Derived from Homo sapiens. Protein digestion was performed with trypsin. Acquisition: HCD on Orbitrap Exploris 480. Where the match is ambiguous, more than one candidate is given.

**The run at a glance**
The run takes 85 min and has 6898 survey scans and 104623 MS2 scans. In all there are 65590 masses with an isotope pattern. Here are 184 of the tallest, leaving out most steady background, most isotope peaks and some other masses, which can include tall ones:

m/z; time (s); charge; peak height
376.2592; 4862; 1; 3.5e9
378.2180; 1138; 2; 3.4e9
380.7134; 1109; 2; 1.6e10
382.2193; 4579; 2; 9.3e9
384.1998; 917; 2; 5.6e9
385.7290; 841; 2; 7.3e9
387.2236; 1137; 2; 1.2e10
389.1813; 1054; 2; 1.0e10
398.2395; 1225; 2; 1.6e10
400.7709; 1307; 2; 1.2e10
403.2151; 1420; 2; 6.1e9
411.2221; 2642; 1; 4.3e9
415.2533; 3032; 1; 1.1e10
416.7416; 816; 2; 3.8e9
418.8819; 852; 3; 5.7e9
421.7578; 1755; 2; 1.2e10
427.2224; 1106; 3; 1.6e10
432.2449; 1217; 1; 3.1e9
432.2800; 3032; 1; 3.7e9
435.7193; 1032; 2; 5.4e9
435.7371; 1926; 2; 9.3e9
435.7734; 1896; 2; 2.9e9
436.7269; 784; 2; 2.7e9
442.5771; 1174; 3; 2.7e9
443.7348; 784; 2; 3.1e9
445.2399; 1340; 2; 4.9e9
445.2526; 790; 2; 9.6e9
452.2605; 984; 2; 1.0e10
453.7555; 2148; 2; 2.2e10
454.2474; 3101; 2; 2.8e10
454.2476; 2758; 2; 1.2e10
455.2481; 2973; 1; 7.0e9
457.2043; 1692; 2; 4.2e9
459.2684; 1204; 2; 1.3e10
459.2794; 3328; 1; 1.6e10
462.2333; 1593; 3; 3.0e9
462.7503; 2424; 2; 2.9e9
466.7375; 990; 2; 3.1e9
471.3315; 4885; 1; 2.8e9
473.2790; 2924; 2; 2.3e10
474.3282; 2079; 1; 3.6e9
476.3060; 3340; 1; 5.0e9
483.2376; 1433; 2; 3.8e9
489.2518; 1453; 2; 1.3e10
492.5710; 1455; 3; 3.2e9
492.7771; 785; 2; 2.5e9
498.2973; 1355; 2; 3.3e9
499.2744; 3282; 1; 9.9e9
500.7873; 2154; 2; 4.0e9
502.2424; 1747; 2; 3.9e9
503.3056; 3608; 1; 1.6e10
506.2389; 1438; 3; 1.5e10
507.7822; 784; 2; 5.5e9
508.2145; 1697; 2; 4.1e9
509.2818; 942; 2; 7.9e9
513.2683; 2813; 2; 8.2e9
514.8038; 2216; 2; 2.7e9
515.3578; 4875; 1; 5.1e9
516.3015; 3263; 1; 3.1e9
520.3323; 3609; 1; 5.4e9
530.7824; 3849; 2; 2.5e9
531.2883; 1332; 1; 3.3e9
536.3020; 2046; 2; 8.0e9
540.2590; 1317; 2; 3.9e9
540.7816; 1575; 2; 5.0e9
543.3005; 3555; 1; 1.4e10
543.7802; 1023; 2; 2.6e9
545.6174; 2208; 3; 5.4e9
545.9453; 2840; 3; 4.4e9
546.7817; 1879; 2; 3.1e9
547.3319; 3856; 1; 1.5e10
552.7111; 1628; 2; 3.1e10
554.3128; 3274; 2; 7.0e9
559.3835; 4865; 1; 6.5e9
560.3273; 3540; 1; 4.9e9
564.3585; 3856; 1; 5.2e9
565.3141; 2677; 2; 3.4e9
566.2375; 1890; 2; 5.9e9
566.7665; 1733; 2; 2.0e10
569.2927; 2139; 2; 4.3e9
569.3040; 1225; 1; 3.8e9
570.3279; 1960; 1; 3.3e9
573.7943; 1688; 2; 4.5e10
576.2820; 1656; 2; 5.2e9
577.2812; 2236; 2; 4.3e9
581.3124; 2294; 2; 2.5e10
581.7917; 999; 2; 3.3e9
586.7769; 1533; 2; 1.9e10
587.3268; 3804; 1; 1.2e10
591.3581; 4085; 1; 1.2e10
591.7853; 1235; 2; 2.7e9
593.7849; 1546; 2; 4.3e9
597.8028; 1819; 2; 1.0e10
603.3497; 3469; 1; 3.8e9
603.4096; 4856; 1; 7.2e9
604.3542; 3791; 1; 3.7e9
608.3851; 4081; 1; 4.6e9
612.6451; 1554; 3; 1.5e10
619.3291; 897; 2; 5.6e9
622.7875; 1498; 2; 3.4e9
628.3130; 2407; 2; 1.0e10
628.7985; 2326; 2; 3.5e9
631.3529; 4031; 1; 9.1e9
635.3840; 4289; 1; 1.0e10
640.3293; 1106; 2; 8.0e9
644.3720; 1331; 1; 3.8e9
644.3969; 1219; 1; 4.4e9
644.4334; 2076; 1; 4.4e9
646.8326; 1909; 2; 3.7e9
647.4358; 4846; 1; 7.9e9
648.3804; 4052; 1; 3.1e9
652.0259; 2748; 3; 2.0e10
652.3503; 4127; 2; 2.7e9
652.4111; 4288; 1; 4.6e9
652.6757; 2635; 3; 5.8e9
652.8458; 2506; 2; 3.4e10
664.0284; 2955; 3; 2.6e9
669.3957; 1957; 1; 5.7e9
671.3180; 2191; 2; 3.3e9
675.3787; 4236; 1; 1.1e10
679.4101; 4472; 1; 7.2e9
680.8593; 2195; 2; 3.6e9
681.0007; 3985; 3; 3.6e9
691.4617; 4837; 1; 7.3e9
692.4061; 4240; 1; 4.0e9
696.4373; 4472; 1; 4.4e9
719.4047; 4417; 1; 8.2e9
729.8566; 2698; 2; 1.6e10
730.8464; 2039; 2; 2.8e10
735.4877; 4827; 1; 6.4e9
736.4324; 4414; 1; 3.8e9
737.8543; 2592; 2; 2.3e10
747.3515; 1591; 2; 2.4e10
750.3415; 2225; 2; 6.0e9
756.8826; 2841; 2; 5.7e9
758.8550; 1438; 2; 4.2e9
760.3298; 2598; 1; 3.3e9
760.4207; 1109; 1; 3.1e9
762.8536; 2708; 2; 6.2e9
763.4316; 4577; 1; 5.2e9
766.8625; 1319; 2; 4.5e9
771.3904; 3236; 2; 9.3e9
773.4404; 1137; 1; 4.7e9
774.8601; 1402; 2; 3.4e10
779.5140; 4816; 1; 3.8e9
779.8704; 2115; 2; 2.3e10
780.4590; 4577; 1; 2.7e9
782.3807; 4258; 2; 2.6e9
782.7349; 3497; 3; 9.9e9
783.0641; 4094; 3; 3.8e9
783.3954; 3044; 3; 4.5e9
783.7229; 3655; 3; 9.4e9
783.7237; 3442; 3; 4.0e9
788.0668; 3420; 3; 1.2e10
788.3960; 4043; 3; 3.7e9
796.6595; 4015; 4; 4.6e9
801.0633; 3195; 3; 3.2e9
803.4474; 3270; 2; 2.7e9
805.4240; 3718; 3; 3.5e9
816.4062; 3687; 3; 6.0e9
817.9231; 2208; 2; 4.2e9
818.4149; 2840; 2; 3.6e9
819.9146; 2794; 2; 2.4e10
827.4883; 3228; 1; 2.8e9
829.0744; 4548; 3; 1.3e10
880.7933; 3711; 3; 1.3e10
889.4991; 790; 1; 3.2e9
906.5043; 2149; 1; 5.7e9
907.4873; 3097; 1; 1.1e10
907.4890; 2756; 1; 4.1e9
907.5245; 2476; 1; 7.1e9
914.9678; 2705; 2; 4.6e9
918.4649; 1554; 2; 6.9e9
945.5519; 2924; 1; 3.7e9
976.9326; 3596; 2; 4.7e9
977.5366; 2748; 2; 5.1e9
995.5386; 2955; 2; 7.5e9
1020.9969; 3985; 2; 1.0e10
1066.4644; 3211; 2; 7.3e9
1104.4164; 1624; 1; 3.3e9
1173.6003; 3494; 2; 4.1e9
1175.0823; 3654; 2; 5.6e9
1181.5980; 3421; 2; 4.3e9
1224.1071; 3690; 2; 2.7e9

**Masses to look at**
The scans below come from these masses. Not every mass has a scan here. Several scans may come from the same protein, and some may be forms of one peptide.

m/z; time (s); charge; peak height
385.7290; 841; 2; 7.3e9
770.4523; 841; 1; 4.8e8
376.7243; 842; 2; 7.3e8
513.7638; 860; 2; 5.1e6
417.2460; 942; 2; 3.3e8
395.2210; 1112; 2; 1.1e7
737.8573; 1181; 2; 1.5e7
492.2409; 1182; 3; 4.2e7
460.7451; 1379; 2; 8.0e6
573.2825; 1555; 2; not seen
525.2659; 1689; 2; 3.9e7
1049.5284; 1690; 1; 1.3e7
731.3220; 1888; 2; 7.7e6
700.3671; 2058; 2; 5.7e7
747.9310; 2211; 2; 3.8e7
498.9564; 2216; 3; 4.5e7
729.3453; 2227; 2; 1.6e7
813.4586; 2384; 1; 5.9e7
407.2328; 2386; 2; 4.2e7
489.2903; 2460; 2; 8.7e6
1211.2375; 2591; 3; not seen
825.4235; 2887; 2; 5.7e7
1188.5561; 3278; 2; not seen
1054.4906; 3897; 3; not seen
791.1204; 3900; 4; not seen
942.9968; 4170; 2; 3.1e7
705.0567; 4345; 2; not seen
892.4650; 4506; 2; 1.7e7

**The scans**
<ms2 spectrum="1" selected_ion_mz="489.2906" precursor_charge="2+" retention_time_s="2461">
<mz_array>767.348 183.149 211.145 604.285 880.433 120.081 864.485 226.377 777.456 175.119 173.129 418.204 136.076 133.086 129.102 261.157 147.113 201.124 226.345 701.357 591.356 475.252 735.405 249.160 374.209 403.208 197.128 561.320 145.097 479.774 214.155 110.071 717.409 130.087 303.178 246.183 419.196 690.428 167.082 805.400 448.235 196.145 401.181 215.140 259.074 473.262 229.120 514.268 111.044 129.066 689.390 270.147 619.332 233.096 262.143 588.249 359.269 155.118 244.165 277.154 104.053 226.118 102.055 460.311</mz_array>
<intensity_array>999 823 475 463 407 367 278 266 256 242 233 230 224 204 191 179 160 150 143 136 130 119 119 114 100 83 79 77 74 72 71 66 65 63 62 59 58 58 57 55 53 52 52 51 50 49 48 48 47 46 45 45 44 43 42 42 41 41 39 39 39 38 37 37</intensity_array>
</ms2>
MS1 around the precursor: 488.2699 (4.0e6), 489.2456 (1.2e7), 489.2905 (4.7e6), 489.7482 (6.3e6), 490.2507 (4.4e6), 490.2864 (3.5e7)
Shortlist: {"LSSVMTIVK": "very strong"}
Protein: rRNA methyltransferase 3, mitochondrial (MRM3, Q9HC36)
Explained peaks: 147.113 (y1) | 246.183 (y2) | 359.269 (y3) | 460.311 (y4) | 591.356 (y5) | 690.428 (y6) | 777.456 (y7) | 864.485 (y8) | 201.124 (b2) | 129.102 (y1-H2O) | 130.087 (y1-NH3) | 270.147 (b3-H2O) | 173.129 (a2) | 104.053 (Imm-M)

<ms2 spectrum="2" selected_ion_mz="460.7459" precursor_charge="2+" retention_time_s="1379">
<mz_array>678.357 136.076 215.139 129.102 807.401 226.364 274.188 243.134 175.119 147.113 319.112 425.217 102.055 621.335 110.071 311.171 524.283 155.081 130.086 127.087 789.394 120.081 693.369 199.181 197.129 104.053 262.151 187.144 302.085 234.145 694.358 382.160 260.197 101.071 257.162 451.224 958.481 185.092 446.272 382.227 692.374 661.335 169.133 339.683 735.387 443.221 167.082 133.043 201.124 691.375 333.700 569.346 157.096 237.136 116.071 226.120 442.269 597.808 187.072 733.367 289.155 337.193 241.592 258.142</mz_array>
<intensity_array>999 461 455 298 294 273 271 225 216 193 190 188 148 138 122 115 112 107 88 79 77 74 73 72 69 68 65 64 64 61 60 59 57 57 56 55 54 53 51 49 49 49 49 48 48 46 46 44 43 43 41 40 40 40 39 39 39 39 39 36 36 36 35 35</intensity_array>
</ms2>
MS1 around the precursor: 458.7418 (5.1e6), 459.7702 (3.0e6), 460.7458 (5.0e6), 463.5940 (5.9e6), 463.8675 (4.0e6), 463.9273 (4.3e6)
Shortlist: {"LEGPVYSR": "very strong"}
Protein: SLIT-ROBO Rho GTPase-activating protein 2 (SRGAP2, O75044)
Explained peaks: 175.119 (y1) | 262.151 (y2) | 425.217 (y3) | 524.283 (y4) | 621.335 (y5) | 311.171 (y5++) | 678.357 (y6) | 339.683 (y6++) | 807.401 (y7) | 243.134 (b2) | 661.335 (y6-NH3) | 789.394 (y7-H2O) | 215.139 (a2) | 127.087 (int. GP-CO) | 155.081 (int. GP) | 169.133 (int. PV-CO) | 187.072 (int. EG) | 197.129 (int. PV) | 102.055 (Imm-E) | 136.076 (Imm-Y)

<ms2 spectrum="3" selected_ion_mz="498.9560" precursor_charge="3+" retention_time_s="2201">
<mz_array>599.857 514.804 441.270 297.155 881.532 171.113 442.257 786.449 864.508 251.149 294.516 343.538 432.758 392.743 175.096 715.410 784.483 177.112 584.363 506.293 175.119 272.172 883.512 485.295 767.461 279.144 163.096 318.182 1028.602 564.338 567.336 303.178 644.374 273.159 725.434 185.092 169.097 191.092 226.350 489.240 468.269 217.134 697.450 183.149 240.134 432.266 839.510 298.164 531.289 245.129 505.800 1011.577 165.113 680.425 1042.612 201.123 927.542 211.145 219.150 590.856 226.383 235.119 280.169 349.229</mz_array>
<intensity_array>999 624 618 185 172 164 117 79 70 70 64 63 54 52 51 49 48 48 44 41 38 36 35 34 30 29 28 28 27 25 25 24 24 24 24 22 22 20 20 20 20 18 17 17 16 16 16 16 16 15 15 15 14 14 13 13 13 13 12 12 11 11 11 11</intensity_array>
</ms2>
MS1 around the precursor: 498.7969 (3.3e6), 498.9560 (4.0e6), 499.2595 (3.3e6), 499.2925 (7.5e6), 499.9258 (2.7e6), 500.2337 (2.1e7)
Shortlist: {"APQAVFPSIVGRPR": "very strong"}
Protein: Putative beta-actin-like protein 3 (POTEKP, Q9BYX7)
Explained peaks: 175.119 (y1) | 272.172 (y2) | 485.295 (y4) | 584.363 (y5) | 697.450 (y6) | 349.229 (y6++) | 784.483 (y7) | 392.743 (y7++) | 881.532 (y8) | 441.270 (y8++) | 1028.602 (y9) | 514.804 (y9++) | 564.338 (y10++) | 599.857 (y11++) | 169.097 (b2) | 297.155 (b3) | 468.269 (y4-NH3) | 567.336 (y5-NH3) | 680.425 (y6-NH3) | 864.508 (y8-NH3) | 432.266 (y8-H2O++) | 432.758 (y8-NH3++) | 1011.577 (y9-NH3) | 505.800 (y9-H2O++) | 506.293 (y9-NH3++) | 590.856 (y11-H2O++) | 279.144 (b3-H2O) | 171.113 (int. AV) | 185.092 (int. PS) | 201.123 (int. SI) | 217.134 (int. FP-CO) | 245.129 (int. FP) | 318.182 (int. AVF)

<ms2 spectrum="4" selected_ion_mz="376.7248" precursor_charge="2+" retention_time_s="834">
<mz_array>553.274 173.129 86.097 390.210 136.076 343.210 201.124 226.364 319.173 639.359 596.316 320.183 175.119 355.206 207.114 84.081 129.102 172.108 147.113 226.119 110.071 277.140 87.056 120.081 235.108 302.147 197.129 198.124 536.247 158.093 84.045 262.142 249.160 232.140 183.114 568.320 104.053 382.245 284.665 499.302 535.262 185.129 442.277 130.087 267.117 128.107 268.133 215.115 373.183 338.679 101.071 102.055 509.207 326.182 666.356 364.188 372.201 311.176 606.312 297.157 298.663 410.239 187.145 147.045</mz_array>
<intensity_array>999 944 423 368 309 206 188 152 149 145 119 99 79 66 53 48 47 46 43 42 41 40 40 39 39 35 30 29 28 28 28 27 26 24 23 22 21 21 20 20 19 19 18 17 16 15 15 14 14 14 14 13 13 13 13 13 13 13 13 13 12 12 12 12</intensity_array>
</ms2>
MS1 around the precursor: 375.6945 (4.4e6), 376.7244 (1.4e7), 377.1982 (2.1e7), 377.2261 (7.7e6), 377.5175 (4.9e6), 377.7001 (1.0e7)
Shortlist: {"LAS[Dehydrated]GVPAR": "strong"}
Explained peaks: 175.119 (y1) | 343.210 (y3) | 442.277 (y4) | 499.302 (y5) | 568.320 (y6) | 284.665 (y6++) | 639.359 (y7) | 320.183 (y7++) | 185.129 (b2) | 311.176 (b4) | 410.239 (b5) | 158.093 (y1-NH3) | 326.182 (y3-NH3) | 382.245 (a5) | 226.119 (int. S[Dehydrated]GV) | 297.157 (int. AS[Dehydrated]GV) | 86.097 (Imm-L/I)

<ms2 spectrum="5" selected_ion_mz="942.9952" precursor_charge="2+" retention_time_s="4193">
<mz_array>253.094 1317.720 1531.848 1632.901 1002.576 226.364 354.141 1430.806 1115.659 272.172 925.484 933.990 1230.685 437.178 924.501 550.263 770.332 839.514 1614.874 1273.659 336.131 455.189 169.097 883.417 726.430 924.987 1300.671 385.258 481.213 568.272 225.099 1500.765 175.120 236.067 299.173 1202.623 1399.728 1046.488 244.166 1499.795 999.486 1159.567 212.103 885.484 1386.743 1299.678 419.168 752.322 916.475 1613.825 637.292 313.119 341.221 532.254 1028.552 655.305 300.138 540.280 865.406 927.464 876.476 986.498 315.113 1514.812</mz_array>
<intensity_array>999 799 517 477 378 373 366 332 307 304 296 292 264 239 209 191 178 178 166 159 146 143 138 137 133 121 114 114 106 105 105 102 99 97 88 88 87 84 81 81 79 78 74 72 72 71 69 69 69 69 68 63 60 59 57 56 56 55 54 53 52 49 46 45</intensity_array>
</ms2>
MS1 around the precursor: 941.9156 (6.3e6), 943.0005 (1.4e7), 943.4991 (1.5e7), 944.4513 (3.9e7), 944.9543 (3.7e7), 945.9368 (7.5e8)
Shortlist: {"DHTTLSDIYLNNIIPR": "very strong"}
Protein: SLIT-ROBO Rho GTPase-activating protein 2 (SRGAP2, O75044) (or a close relative)
Explained peaks: 175.120 (y1) | 272.172 (y2) | 385.258 (y3) | 726.430 (y6) | 839.514 (y7) | 1002.576 (y8) | 1115.659 (y9) | 1230.685 (y10) | 1317.720 (y11) | 1430.806 (y12) | 1531.848 (y13) | 1632.901 (y14) | 885.484 (y15++) | 253.094 (b2) | 354.141 (b3) | 455.189 (b4) | 568.272 (b5) | 655.305 (b6) | 770.332 (b7) | 883.417 (b8) | 1046.488 (b9) | 1159.567 (b10) | 1613.825 (b14) | 1514.812 (y13-NH3) | 1614.874 (y14-H2O) | 876.476 (y15-H2O++) | 336.131 (b3-H2O) | 437.178 (b4-H2O) | 550.263 (b5-H2O) | 637.292 (b6-H2O) | 752.322 (b7-H2O) | 865.406 (b8-H2O) | 225.099 (a2) | 540.280 (a5) | 933.990 (parent-H2O++) | 341.221 (int. NII)

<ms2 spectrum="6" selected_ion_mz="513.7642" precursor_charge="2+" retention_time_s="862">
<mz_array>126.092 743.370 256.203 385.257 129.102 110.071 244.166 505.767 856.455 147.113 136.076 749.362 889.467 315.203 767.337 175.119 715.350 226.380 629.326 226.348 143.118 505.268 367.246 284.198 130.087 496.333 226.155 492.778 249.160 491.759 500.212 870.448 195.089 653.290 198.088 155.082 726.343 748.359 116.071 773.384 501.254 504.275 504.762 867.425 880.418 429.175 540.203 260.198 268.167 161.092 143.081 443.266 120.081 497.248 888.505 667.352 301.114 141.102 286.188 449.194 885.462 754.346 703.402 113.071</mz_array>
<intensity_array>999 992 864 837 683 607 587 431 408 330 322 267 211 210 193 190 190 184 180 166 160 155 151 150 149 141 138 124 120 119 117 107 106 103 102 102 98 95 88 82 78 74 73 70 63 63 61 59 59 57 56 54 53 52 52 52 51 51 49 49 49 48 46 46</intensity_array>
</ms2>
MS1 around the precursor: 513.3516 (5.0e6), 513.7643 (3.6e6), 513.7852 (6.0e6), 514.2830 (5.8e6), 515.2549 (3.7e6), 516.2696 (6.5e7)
Shortlist: {"HGESELNLK": "very strong"}
Protein: 6-phosphofructo-2-kinase/fructose-2,6-bisphosphatase 4 (PFKFB4, Q16877)
Explained peaks: 147.113 (y1) | 260.198 (y2) | 244.166 (y4++) | 703.402 (y6) | 889.467 (y8) | 195.089 (b2) | 540.203 (b5) | 653.290 (b6) | 767.337 (b7) | 880.418 (b8) | 129.102 (y1-H2O) | 130.087 (y1-NH3) | 504.762 (parent-H2O++) | 110.071 (Imm-H)

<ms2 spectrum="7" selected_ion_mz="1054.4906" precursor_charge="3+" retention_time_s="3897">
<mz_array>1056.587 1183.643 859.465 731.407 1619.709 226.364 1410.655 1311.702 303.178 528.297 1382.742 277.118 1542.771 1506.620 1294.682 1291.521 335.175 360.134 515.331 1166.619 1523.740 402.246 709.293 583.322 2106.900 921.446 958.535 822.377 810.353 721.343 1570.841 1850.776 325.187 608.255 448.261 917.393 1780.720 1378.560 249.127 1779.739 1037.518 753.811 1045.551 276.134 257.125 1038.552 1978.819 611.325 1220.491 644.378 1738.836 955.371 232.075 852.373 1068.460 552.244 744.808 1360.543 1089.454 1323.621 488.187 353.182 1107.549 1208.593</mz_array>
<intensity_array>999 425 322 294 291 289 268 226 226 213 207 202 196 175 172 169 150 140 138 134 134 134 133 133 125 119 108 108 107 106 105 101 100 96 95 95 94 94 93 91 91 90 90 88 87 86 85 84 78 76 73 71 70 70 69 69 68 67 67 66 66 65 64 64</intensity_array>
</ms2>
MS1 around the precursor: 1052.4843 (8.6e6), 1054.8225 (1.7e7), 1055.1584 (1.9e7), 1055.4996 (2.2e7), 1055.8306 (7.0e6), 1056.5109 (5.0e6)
Shortlist: {"FEFQPHMGDMASQLC[Carbamidomethyl]AQQPVQSELVQR": "very strong"}
Protein: SLIT-ROBO Rho GTPase-activating protein 2 (SRGAP2, O75044) (or a close relative)
Explained peaks: 303.178 (y2) | 402.246 (y3) | 515.331 (y4) | 644.378 (y5) | 731.407 (y6) | 859.465 (y7) | 958.535 (y8) | 528.297 (y9++) | 1183.643 (y10) | 1311.702 (y11) | 1382.742 (y12) | 1542.771 (y13) | 277.118 (b2) | 552.244 (b4) | 917.393 (b7) | 1089.454 (b9) | 1220.491 (b10) | 1291.521 (b11) | 1378.560 (b12) | 1506.620 (b13) | 753.811 (b13++) | 1619.709 (b14) | 810.353 (b14++) | 1779.739 (b15) | 1850.776 (b16) | 1978.819 (b17) | 2106.900 (b18) | 1038.552 (y9-NH3) | 1166.619 (y10-NH3) | 583.322 (y10-H2O++) | 1294.682 (y11-NH3) | 1360.543 (b12-H2O) | 744.808 (b13-H2O++) | 249.127 (a2) | 232.075 (int. C[Carbamidomethyl]A) | 257.125 (int. QQ) | 276.134 (int. FQ) | 325.187 (int. QPV) | 360.134 (int. C[Carbamidomethyl]AQ)

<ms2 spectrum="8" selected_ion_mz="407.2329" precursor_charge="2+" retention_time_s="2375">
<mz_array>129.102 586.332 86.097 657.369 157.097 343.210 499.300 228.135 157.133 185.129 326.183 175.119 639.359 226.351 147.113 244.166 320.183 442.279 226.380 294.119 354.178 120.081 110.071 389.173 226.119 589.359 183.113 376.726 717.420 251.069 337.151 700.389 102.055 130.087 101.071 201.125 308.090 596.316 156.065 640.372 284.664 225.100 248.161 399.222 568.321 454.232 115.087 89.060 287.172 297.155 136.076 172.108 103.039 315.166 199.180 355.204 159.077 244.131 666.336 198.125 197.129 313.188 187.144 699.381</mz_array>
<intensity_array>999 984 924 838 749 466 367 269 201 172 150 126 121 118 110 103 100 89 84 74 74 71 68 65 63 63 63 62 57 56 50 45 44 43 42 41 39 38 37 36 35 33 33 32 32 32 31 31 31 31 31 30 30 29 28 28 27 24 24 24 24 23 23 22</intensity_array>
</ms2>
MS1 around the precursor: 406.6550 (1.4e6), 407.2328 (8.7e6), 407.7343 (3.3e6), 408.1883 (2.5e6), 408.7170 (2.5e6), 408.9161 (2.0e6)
Relative to scan 4, this peptide measures about 61.02 Da heavier. The peaks in common include that scan's y1, y3, y4 and y5.
Shortlist: {"[Carbamyl]-LASGVPAR": "strong"}
Explained peaks: 175.119 (y1) | 343.210 (y3) | 442.279 (y4) | 499.300 (y5) | 586.332 (y6) | 657.369 (y7) | 157.097 (b1) | 228.135 (b2) | 315.166 (b3) | 326.183 (y3-NH3) | 568.321 (y6-H2O) | 284.664 (y6-H2O++) | 320.183 (y7-H2O++) | 297.155 (b3-H2O) | 354.178 (b4-H2O) | 129.102 (a1) | 287.172 (a3) | 159.077 (int. AS) | 197.129 (int. VP) | 226.119 (int. SGV-H2O) | 244.131 (int. SGV) | 86.097 (Imm-L/I)

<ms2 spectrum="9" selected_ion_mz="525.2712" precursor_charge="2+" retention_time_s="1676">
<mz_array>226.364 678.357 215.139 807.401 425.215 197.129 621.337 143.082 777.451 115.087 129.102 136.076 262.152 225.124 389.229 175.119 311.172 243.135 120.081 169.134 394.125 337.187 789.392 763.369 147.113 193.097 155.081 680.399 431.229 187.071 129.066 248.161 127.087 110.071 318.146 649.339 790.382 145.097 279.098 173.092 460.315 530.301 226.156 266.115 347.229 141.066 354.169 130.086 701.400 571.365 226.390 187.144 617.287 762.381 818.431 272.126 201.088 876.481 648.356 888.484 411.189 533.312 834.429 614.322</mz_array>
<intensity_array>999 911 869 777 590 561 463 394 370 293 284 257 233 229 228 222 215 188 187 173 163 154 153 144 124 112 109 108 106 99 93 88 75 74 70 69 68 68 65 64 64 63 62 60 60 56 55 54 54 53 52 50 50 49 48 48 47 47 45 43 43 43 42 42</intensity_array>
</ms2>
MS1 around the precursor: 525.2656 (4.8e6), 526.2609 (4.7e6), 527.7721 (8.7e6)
Compared with scan 2, the neutral mass is about 129.05 Da heavier. Shared peaks include that scan's y1, y2, y3, y5, y5++, y6 and y7.
Shortlist: {"ELEGPVYSR": "strong"}
Protein: SLIT-ROBO Rho GTPase-activating protein 2 (SRGAP2, O75044)
Explained peaks: 175.119 (y1) | 262.152 (y2) | 425.215 (y3) | 621.337 (y5) | 311.172 (y5++) | 678.357 (y6) | 807.401 (y7) | 243.135 (b2) | 789.392 (y7-H2O) | 225.124 (b2-H2O) | 354.169 (b3-H2O) | 411.189 (b4-H2O) | 215.139 (a2) | 127.087 (int. GP-CO) | 155.081 (int. GP) | 169.134 (int. PV-CO) | 187.071 (int. EG) | 197.129 (int. PV) | 136.076 (Imm-Y)

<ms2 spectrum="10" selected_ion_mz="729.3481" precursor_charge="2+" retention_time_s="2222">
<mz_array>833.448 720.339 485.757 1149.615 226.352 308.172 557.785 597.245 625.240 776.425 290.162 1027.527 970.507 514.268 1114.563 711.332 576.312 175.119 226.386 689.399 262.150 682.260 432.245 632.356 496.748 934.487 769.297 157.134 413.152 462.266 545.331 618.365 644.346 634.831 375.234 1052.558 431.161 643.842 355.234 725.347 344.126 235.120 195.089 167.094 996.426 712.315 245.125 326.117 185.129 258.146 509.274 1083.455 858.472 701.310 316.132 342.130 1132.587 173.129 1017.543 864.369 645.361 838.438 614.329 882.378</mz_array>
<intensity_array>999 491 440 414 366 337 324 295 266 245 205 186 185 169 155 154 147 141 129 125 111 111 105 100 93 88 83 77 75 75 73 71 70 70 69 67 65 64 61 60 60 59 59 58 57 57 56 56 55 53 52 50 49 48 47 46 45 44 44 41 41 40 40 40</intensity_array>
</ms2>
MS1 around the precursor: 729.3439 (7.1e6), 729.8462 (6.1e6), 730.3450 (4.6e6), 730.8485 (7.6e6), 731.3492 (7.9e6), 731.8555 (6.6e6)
Shortlist: {"C[Pyro-carbamidomethyl]SISGHGSLNSISR": "moderate"}
Protein: SLIT-ROBO Rho GTPase-activating protein 2 (SRGAP2, O75044), if the peptide is right
Explained peaks: 175.119 (y1) | 262.150 (y2) | 375.234 (y3) | 462.266 (y4) | 576.312 (y5) | 689.399 (y6) | 776.425 (y7) | 833.448 (y8) | 970.507 (y9) | 485.757 (y9++) | 1027.527 (y10) | 514.268 (y10++) | 1114.563 (y11) | 557.785 (y11++) | 614.329 (y12++) | 344.126 (b3) | 431.161 (b4) | 625.240 (b6) | 682.260 (b7) | 769.297 (b8) | 882.378 (b9) | 996.426 (b10) | 1083.455 (b11) | 245.125 (y2-NH3) | 326.117 (b3-H2O) | 413.152 (b4-H2O) | 864.369 (b9-H2O) | 316.132 (a3) | 597.245 (a6) | 720.339 (parent-H2O++) | 167.094 (int. GH-CO) | 195.089 (int. GH) | 258.146 (int. ISG)

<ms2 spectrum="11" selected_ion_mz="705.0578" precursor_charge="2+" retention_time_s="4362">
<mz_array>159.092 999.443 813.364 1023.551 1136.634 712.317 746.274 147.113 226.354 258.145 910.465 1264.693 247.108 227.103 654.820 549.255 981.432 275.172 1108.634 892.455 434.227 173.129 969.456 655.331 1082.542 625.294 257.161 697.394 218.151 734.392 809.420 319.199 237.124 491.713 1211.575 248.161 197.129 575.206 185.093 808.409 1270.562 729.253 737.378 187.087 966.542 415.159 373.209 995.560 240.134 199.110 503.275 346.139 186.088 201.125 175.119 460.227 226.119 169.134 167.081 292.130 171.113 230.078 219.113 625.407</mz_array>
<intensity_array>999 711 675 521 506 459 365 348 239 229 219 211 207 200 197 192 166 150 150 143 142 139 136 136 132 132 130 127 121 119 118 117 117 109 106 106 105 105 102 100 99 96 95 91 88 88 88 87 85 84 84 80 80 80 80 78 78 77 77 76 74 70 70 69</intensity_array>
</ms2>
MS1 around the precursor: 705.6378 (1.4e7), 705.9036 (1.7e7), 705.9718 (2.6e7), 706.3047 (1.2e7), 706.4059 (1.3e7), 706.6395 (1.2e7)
Shortlist: no reliable match

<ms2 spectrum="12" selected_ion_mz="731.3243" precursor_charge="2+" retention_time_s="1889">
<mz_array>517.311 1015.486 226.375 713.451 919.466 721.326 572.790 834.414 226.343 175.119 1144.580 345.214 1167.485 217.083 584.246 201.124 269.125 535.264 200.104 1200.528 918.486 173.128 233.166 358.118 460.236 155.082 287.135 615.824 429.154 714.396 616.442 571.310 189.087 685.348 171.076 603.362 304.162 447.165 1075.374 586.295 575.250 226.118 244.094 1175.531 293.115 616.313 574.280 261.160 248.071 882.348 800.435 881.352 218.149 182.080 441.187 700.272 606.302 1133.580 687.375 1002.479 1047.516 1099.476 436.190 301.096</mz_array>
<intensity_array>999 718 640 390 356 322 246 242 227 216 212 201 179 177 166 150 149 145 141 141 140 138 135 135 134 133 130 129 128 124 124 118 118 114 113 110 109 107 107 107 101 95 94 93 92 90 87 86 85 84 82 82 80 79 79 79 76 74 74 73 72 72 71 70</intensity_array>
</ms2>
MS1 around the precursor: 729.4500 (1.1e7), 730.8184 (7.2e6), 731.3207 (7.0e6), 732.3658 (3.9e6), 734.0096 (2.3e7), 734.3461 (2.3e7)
Shortlist: {"AGASC[Carbamidomethyl]PSGGHVADIY": "strong"}
Protein: SLIT-ROBO Rho GTPase-activating protein 2 (SRGAP2, O75044)
Explained peaks: 182.080 (y1) | 1015.486 (y10) | 200.104 (b3) | 287.135 (b4) | 447.165 (b5) | 882.348 (b10) | 1167.485 (b13) | 584.246 (b13++) | 269.125 (b4-H2O) | 429.154 (b5-H2O)

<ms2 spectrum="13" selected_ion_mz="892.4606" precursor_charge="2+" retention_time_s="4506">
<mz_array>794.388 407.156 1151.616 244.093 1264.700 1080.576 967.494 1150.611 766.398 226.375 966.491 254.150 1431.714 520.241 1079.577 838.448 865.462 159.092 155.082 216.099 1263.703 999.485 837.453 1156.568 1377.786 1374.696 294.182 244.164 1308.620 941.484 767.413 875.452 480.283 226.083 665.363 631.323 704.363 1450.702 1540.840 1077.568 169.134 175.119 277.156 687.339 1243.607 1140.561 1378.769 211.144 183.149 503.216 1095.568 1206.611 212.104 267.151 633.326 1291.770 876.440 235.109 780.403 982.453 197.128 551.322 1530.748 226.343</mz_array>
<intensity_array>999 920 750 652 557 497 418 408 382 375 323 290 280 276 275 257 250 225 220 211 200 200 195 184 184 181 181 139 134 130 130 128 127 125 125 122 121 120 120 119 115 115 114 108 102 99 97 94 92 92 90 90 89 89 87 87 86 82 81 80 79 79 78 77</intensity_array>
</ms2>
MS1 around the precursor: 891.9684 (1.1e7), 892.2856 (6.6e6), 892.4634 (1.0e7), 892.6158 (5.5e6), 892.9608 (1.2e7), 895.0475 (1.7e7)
Shortlist: {"NEYLLALEATNASVFK picked at isotope +1": "very weak"}
Protein: SLIT-ROBO Rho GTPase-activating protein 2 (SRGAP2, O75044) (or a close relative), if the peptide is right
Explained peaks: 294.182 (y2) | 480.283 (y4) | 551.322 (y5) | 665.363 (y6) | 837.453 (y8) | 966.491 (y9) | 1079.577 (y10) | 1150.611 (y11) | 1263.703 (y12) | 244.093 (b2) | 407.156 (b3) | 520.241 (b4) | 633.326 (b5) | 704.363 (b6) | 277.156 (y2-NH3) | 226.083 (b2-H2O) | 503.216 (b4-NH3) | 687.339 (b6-NH3) | 216.099 (a2) | 967.494 (y9 isotope) | 1080.576 (y10 isotope) | 1151.616 (y11 isotope) | 1264.700 (y12 isotope)

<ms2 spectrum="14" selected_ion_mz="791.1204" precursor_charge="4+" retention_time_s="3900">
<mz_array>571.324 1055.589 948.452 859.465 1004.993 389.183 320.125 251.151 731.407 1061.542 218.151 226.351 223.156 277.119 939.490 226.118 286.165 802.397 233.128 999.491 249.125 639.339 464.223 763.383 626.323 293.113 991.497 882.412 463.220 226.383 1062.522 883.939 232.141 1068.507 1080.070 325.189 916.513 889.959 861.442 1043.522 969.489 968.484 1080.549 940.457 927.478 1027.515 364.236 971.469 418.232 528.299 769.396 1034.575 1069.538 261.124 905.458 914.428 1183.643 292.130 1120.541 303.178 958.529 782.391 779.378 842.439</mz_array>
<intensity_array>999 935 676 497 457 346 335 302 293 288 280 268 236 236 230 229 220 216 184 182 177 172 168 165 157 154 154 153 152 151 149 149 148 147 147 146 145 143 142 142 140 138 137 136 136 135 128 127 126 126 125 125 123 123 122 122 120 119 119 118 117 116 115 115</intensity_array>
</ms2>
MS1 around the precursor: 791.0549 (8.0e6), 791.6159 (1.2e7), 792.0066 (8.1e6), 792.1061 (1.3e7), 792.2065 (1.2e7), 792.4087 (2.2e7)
The same neutral mass as scan 7, at another charge and at about the same time. Shared peaks include that scan's b2, y2, y6, y7, y8, y9++ and y10.
Shortlist: {"FEFQPHMGDMASQLC[Carbamidomethyl]AQQPVQSELVQR": "strong"}
Protein: SLIT-ROBO Rho GTPase-activating protein 2 (SRGAP2, O75044) (or a close relative)
Explained peaks: 303.178 (y2) | 731.407 (y6) | 859.465 (y7) | 958.529 (y8) | 1055.589 (y9) | 528.299 (y9++) | 1183.643 (y10) | 277.119 (b2) | 842.439 (y7-NH3) | 763.383 (y13-NH3++) | 883.939 (y15-NH3++) | 249.125 (a2) | 325.189 (int. QPV)

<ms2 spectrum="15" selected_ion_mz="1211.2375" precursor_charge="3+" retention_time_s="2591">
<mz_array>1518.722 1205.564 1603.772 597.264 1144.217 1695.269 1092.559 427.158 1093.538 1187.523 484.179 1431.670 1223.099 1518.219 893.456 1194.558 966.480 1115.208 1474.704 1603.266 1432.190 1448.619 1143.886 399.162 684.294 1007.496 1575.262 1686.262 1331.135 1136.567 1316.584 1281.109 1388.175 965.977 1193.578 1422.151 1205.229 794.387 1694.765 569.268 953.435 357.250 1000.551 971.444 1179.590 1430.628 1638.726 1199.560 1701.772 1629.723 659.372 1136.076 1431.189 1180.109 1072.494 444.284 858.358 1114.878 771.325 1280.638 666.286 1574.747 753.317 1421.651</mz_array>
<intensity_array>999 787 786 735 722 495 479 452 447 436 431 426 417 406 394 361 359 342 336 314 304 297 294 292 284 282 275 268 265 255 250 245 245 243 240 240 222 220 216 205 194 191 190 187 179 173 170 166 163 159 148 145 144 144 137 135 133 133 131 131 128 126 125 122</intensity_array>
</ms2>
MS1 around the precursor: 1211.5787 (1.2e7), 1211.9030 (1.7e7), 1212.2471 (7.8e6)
Shortlist: {"SDSHGLSSSLTDSSSPGVGASC[Carbamidomethyl]RPSSQPIMSQSLPK": "very strong"}
Protein: SLIT-ROBO Rho GTPase-activating protein 2 (SRGAP2, O75044)
Explained peaks: 357.250 (y3) | 444.284 (y4) | 659.372 (y6) | 1000.551 (y9) | 965.977 (y18++) | 1092.559 (y21++) | 1136.076 (y22++) | 1179.590 (y23++) | 1223.099 (y24++) | 1331.135 (y26++) | 1431.189 (y28++) | 1474.704 (y29++) | 1518.219 (y30++) | 1574.747 (y31++) | 1603.266 (y32++) | 1114.878 (y33+++) | 1143.886 (y34+++) | 427.158 (b4) | 484.179 (b5) | 597.264 (b6) | 684.294 (b7) | 771.325 (b8) | 858.358 (b9) | 971.444 (b10) | 1072.494 (b11) | 1187.523 (b12) | 1448.619 (b15) | 1701.772 (b18) | 1316.584 (b27++) | 1421.651 (b29++) | 1694.765 (b34++) | 666.286 (b7-H2O) | 753.317 (b8-H2O) | 953.435 (b10-H2O) | 1629.723 (b33-NH3++) | 1686.262 (b34-NH3++) | 399.162 (a4) | 569.268 (a6) | 1205.229 (parent-H2O+++) | 1205.564 (parent-NH3+++) | 966.480 (y18++ isotope) | 1115.208 (y33+++ isotope) | 1144.217 (y34+++ isotope) | 1422.151 (b29++ isotope) | 1518.722 (y30++ isotope) | 1603.772 (y32++ isotope) | 1695.269 (b34++ isotope)

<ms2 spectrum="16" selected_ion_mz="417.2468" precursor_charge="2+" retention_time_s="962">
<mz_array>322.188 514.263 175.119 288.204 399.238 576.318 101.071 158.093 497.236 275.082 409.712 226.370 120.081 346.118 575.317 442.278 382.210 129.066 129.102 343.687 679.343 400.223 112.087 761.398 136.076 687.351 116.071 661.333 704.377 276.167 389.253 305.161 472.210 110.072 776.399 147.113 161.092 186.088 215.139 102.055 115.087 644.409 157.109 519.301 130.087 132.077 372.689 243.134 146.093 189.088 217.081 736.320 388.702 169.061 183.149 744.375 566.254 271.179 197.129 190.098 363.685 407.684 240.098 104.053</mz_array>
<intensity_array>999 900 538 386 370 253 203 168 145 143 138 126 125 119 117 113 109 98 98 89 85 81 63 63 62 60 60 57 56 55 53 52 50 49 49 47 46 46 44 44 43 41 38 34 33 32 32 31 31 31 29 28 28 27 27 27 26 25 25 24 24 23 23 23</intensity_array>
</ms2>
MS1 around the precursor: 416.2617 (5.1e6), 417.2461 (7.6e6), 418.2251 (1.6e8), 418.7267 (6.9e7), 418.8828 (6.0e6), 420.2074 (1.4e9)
Shortlist: not identified

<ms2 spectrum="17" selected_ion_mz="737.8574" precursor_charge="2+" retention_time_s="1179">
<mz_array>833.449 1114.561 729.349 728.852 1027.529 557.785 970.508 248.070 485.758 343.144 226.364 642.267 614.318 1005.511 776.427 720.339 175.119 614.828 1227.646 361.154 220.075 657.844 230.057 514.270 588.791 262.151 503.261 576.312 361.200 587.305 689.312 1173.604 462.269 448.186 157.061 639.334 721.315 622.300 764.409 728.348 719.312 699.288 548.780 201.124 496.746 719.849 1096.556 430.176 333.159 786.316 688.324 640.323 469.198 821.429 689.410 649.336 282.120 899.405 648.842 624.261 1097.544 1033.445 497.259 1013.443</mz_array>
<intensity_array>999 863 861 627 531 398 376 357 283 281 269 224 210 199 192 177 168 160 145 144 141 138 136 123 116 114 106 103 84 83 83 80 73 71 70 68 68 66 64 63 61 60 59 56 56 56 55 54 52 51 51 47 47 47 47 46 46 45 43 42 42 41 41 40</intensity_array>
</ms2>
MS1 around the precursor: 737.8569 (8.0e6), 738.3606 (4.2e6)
Shortlist: {"C[Carbamidomethyl]SISGHGSLNSISR": "very strong"}
Protein: SLIT-ROBO Rho GTPase-activating protein 2 (SRGAP2, O75044)
Explained peaks: 175.119 (y1) | 262.151 (y2) | 462.269 (y4) | 576.312 (y5) | 776.427 (y7) | 833.449 (y8) | 970.508 (y9) | 485.758 (y9++) | 1027.529 (y10) | 514.270 (y10++) | 1114.561 (y11) | 557.785 (y11++) | 1227.646 (y12) | 657.844 (y13++) | 248.070 (b2) | 361.154 (b3) | 448.186 (b4) | 642.267 (b6) | 699.288 (b7) | 786.316 (b8) | 899.405 (b9) | 1013.443 (b10) | 1096.556 (y11-H2O) | 1097.544 (y11-NH3) | 548.780 (y11-H2O++) | 648.842 (y13-H2O++) | 230.057 (b2-H2O) | 343.144 (b3-H2O) | 430.176 (b4-H2O) | 624.261 (b6-H2O) | 220.075 (a2) | 333.159 (a3) | 728.852 (parent-H2O++) | 729.349 (parent-NH3++) | 201.124 (int. SI) | 282.120 (int. SGH)

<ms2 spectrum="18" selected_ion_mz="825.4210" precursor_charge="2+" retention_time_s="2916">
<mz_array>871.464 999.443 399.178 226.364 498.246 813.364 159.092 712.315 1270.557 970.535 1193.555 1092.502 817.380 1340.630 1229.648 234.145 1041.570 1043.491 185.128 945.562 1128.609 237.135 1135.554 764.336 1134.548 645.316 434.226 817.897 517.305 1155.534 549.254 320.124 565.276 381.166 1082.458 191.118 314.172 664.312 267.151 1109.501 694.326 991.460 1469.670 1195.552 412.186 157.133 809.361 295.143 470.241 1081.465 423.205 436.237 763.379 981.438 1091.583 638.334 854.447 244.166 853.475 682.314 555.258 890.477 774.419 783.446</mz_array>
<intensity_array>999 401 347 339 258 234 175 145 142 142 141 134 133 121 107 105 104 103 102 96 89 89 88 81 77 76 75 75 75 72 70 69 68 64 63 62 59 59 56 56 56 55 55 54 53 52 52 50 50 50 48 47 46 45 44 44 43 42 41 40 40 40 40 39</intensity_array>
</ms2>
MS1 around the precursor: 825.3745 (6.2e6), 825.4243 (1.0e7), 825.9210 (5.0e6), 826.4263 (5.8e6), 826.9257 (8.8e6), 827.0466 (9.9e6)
Shortlist: no confident match

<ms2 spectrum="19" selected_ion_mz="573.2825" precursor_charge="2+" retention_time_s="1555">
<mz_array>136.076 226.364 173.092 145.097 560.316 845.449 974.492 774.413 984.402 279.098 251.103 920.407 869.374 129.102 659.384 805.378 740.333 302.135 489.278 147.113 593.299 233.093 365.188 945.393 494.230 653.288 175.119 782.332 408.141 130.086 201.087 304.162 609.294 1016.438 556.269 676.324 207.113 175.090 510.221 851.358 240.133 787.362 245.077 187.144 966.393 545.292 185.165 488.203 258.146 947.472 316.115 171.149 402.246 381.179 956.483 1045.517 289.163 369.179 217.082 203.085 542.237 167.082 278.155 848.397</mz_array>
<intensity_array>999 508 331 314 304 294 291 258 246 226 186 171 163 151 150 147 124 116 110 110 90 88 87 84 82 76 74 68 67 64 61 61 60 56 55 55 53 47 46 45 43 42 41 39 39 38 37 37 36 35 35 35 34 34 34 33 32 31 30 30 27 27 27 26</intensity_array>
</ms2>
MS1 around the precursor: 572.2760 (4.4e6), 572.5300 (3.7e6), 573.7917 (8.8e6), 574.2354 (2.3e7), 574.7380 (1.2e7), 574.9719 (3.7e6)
Shortlist: {"DLGYHASLNR": "weak"}
Protein: SLIT-ROBO Rho GTPase-activating protein 2 (SRGAP2, O75044) (or a close relative), if the peptide is right
Explained peaks: 175.119 (y1) | 289.163 (y2) | 402.246 (y3) | 489.278 (y4) | 560.316 (y5) | 258.146 (a3) | 136.076 (Imm-Y)

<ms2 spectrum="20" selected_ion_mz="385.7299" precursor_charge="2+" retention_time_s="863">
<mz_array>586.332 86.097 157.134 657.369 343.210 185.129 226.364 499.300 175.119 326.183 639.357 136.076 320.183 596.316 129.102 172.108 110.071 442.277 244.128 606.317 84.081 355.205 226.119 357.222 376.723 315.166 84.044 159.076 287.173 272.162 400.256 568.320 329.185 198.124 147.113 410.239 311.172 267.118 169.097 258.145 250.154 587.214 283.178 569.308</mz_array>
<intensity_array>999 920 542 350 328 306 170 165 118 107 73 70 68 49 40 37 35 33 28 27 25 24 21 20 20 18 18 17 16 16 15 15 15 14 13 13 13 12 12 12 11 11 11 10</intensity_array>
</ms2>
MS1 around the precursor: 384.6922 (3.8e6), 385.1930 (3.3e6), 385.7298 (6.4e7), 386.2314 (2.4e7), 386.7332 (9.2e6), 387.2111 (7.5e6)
Against scan 4, the neutral mass is about 18.01 Da heavier. The peaks in common include scan 4's b2, y1, y3, y4 and y5. Shifted by that mass: scan 4's b4 to 329.185, y6 to 586.332, y7 to 657.369.
Shortlist: {"LASGVPAR": "very strong"}
Explained peaks: 175.119 (y1) | 343.210 (y3) | 442.277 (y4) | 499.300 (y5) | 250.154 (y5++) | 586.332 (y6) | 657.369 (y7) | 185.129 (b2) | 272.162 (b3) | 329.185 (b4) | 326.183 (y3-NH3) | 568.320 (y6-H2O) | 569.308 (y6-NH3) | 639.357 (y7-H2O) | 320.183 (y7-H2O++) | 311.172 (b4-H2O) | 410.239 (b5-H2O) | 157.134 (a2) | 376.723 (parent-H2O++) | 159.076 (int. AS) | 169.097 (int. PA) | 226.119 (int. SGV-H2O) | 244.128 (int. SGV) | 315.166 (int. ASGV) | 86.097 (Imm-L/I)

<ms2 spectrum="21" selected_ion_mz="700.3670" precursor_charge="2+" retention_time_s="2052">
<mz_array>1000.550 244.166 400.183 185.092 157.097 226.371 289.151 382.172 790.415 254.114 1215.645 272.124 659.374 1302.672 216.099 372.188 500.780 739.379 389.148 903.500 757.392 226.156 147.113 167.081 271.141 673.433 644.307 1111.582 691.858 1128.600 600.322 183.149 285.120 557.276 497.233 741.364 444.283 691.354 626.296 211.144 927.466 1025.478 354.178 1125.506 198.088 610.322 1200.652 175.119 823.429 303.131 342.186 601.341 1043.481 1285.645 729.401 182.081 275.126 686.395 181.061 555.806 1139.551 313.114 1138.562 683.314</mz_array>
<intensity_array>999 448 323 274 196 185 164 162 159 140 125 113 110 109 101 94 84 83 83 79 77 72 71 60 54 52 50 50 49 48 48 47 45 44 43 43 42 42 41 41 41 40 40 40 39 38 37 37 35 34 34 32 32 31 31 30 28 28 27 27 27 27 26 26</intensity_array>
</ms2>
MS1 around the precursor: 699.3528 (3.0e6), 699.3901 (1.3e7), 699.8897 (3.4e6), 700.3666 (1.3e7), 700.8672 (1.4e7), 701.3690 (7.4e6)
Relative to scan 15, this peptide measures about 2231.97 Da lighter. Shared peaks include scan 15's y4, y6 and y9.
Shortlist: {"PSSQPIMSQSLPK": "very strong"}
Protein: SLIT-ROBO Rho GTPase-activating protein 2 (SRGAP2, O75044)
Explained peaks: 147.113 (y1) | 244.166 (y2) | 444.283 (y4) | 659.374 (y6) | 790.415 (y7) | 903.500 (y8) | 1000.550 (y9) | 500.780 (y9++) | 1128.600 (y10) | 1215.645 (y11) | 1302.672 (y12) | 185.092 (b2) | 272.124 (b3) | 400.183 (b4) | 497.233 (b5) | 610.322 (b6) | 741.364 (b7) | 1043.481 (b10) | 226.156 (y2-H2O) | 1111.582 (y10-NH3) | 555.806 (y10-H2O++) | 1285.645 (y12-NH3) | 167.081 (b2-H2O) | 254.114 (b3-H2O) | 382.172 (b4-H2O) | 1025.478 (b10-H2O) | 1138.562 (b11-H2O) | 1139.551 (b11-NH3) | 157.097 (a2) | 372.188 (a4) | 691.354 (parent-H2O++) | 691.858 (parent-NH3++) | 183.149 (int. PI-CO) | 198.088 (int. SQ-H2O) | 211.144 (int. PI) | 216.099 (int. SQ) | 285.120 (int. SSQ-H2O) | 303.131 (int. SSQ) | 342.186 (int. PIM) | 557.276 (int. PIMSQ) | 644.307 (int. PIMSQS)

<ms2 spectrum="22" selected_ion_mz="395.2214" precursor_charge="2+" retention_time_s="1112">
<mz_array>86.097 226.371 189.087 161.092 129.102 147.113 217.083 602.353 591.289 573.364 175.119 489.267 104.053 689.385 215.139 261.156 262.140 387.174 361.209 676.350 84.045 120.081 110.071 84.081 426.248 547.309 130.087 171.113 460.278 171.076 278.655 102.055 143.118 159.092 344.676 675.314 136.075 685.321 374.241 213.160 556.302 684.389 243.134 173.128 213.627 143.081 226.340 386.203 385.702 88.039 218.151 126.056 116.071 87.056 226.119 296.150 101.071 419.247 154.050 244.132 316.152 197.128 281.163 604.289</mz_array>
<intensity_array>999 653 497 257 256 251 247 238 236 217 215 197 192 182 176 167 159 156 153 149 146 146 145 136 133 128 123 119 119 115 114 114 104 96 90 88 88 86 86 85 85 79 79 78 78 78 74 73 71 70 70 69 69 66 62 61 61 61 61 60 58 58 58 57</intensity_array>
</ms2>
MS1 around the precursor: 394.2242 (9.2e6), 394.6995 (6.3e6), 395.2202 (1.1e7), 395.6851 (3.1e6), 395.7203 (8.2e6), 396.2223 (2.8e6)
Shortlist: {"SELVVDK": "very strong"}
Protein: Centrin-3 (CETN3, O15182)
Explained peaks: 147.113 (y1) | 262.140 (y2) | 361.209 (y3) | 460.278 (y4) | 573.364 (y5) | 217.083 (b2) | 129.102 (y1-H2O) | 130.087 (y1-NH3) | 244.132 (y2-H2O) | 684.389 (y6-H2O) | 189.087 (a2) | 84.045 (Imm-E-H2O) | 84.081 (Imm-K-NH3) | 86.097 (Imm-L/I) | 88.039 (Imm-D) | 102.055 (Imm-E)

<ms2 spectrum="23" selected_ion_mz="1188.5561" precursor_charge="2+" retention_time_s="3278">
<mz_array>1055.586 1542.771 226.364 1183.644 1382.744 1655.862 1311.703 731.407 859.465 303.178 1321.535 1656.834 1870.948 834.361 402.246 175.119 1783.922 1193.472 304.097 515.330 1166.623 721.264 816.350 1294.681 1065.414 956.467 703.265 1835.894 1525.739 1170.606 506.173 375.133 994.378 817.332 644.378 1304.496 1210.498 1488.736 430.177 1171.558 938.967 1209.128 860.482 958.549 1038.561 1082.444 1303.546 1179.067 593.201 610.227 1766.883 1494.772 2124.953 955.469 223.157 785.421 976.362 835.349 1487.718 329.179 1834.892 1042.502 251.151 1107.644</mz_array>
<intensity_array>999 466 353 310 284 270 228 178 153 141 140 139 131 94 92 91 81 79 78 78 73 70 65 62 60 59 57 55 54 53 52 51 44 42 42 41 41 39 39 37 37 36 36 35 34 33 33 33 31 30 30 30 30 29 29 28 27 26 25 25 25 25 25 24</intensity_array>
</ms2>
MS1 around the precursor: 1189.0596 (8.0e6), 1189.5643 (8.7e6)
Relative to scan 7, the neutral mass is about 785.35 Da lighter. Shared peaks include that scan's y4, y5, y6, y7, y10, y11, y12 and y13. Moved by the same mass: scan 7's b9 to 304.097 (b3 here), b11 to 506.173 (b5 here), b12 to 593.201 (b6 here), b13 to 721.264 (b7 here), b14 to 834.361 (b8 here).
Shortlist: {"MGDMASQLC[Carbamidomethyl]AQQPVQSELVQR": "very strong"}
Protein: SLIT-ROBO Rho GTPase-activating protein 2 (SRGAP2, O75044) (or a close relative)
Explained peaks: 175.119 (y1) | 303.178 (y2) | 402.246 (y3) | 515.330 (y4) | 644.378 (y5) | 731.407 (y6) | 859.465 (y7) | 1055.586 (y9) | 1183.644 (y10) | 1311.703 (y11) | 1382.744 (y12) | 1542.771 (y13) | 1655.862 (y14) | 1783.922 (y15) | 1870.948 (y16) | 304.097 (b3) | 506.173 (b5) | 593.201 (b6) | 721.264 (b7) | 834.361 (b8) | 994.378 (b9) | 1065.414 (b10) | 1193.472 (b11) | 1321.535 (b12) | 1038.561 (y9-NH3) | 1166.623 (y10-NH3) | 1294.681 (y11-NH3) | 1525.739 (y13-NH3) | 1766.883 (y15-NH3) | 703.265 (b7-H2O) | 816.350 (b8-H2O) | 817.332 (b8-NH3) | 976.362 (b9-H2O) | 1304.496 (b12-NH3) | 375.133 (int. GDMA)

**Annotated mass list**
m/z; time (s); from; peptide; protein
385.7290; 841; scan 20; LASGVPAR; -
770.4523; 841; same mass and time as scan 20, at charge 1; LASGVPAR; -
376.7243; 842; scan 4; LAS[Dehydrated]GVPAR; -
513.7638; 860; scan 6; HGESELNLK; PFKFB4
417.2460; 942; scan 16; unknown; -
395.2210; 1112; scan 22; SELVVDK; CETN3
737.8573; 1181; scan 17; C[Carbamidomethyl]SISGHGSLNSISR; SRGAP2
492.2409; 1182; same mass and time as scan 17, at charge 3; C[Carbamidomethyl]SISGHGSLNSISR; SRGAP2
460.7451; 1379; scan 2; LEGPVYSR; SRGAP2
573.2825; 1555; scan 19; DLGYHASLNR (uncertain); SRGAP2 (or a close relative), if the peptide is right
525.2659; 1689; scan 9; ELEGPVYSR; SRGAP2
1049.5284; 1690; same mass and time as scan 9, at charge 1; ELEGPVYSR; SRGAP2
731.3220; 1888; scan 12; AGASC[Carbamidomethyl]PSGGHVADIY; SRGAP2
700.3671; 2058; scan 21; PSSQPIMSQSLPK; SRGAP2
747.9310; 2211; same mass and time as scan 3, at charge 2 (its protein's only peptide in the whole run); APQAVFPSIVGRPR; POTEKP (rests on one peptide)
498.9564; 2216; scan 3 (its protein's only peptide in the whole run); APQAVFPSIVGRPR; POTEKP (rests on one peptide)
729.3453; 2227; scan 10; C[Pyro-carbamidomethyl]SISGHGSLNSISR (uncertain); SRGAP2, if the peptide is right
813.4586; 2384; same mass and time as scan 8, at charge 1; [Carbamyl]-LASGVPAR; -
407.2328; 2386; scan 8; [Carbamyl]-LASGVPAR; -
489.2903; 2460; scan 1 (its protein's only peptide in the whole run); LSSVMTIVK; MRM3 (rests on one peptide)
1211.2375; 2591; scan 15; SDSHGLSSSLTDSSSPGVGASC[Carbamidomethyl]RPSSQPIMSQSLPK; SRGAP2
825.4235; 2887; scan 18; unknown; -
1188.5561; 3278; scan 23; MGDMASQLC[Carbamidomethyl]AQQPVQSELVQR; SRGAP2 (or a close relative)
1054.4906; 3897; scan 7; FEFQPHMGDMASQLC[Carbamidomethyl]AQQPVQSELVQR; SRGAP2 (or a close relative)
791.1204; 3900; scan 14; FEFQPHMGDMASQLC[Carbamidomethyl]AQQPVQSELVQR; SRGAP2 (or a close relative)
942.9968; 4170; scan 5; DHTTLSDIYLNNIIPR; SRGAP2 (or a close relative)
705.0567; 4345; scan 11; unknown; -
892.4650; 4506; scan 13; NEYLLALEATNASVFK picked at isotope +1 (only a guess); SRGAP2 (or a close relative), if the peptide is right

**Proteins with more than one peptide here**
- Scans 2, 5, 7, 9, 12, 14, 15, 17, 21 and 23: 9 peptides of SLIT-ROBO Rho GTPase-activating protein 2 (SRGAP2, O75044). These scans cover residues 112-127, 343-369, 684-692, 816-830, 852-887 and 893-906 of its 1071 residues. 3 of the peptides could also come from a close relative. Scans 10, 13 and 19 may belong here too.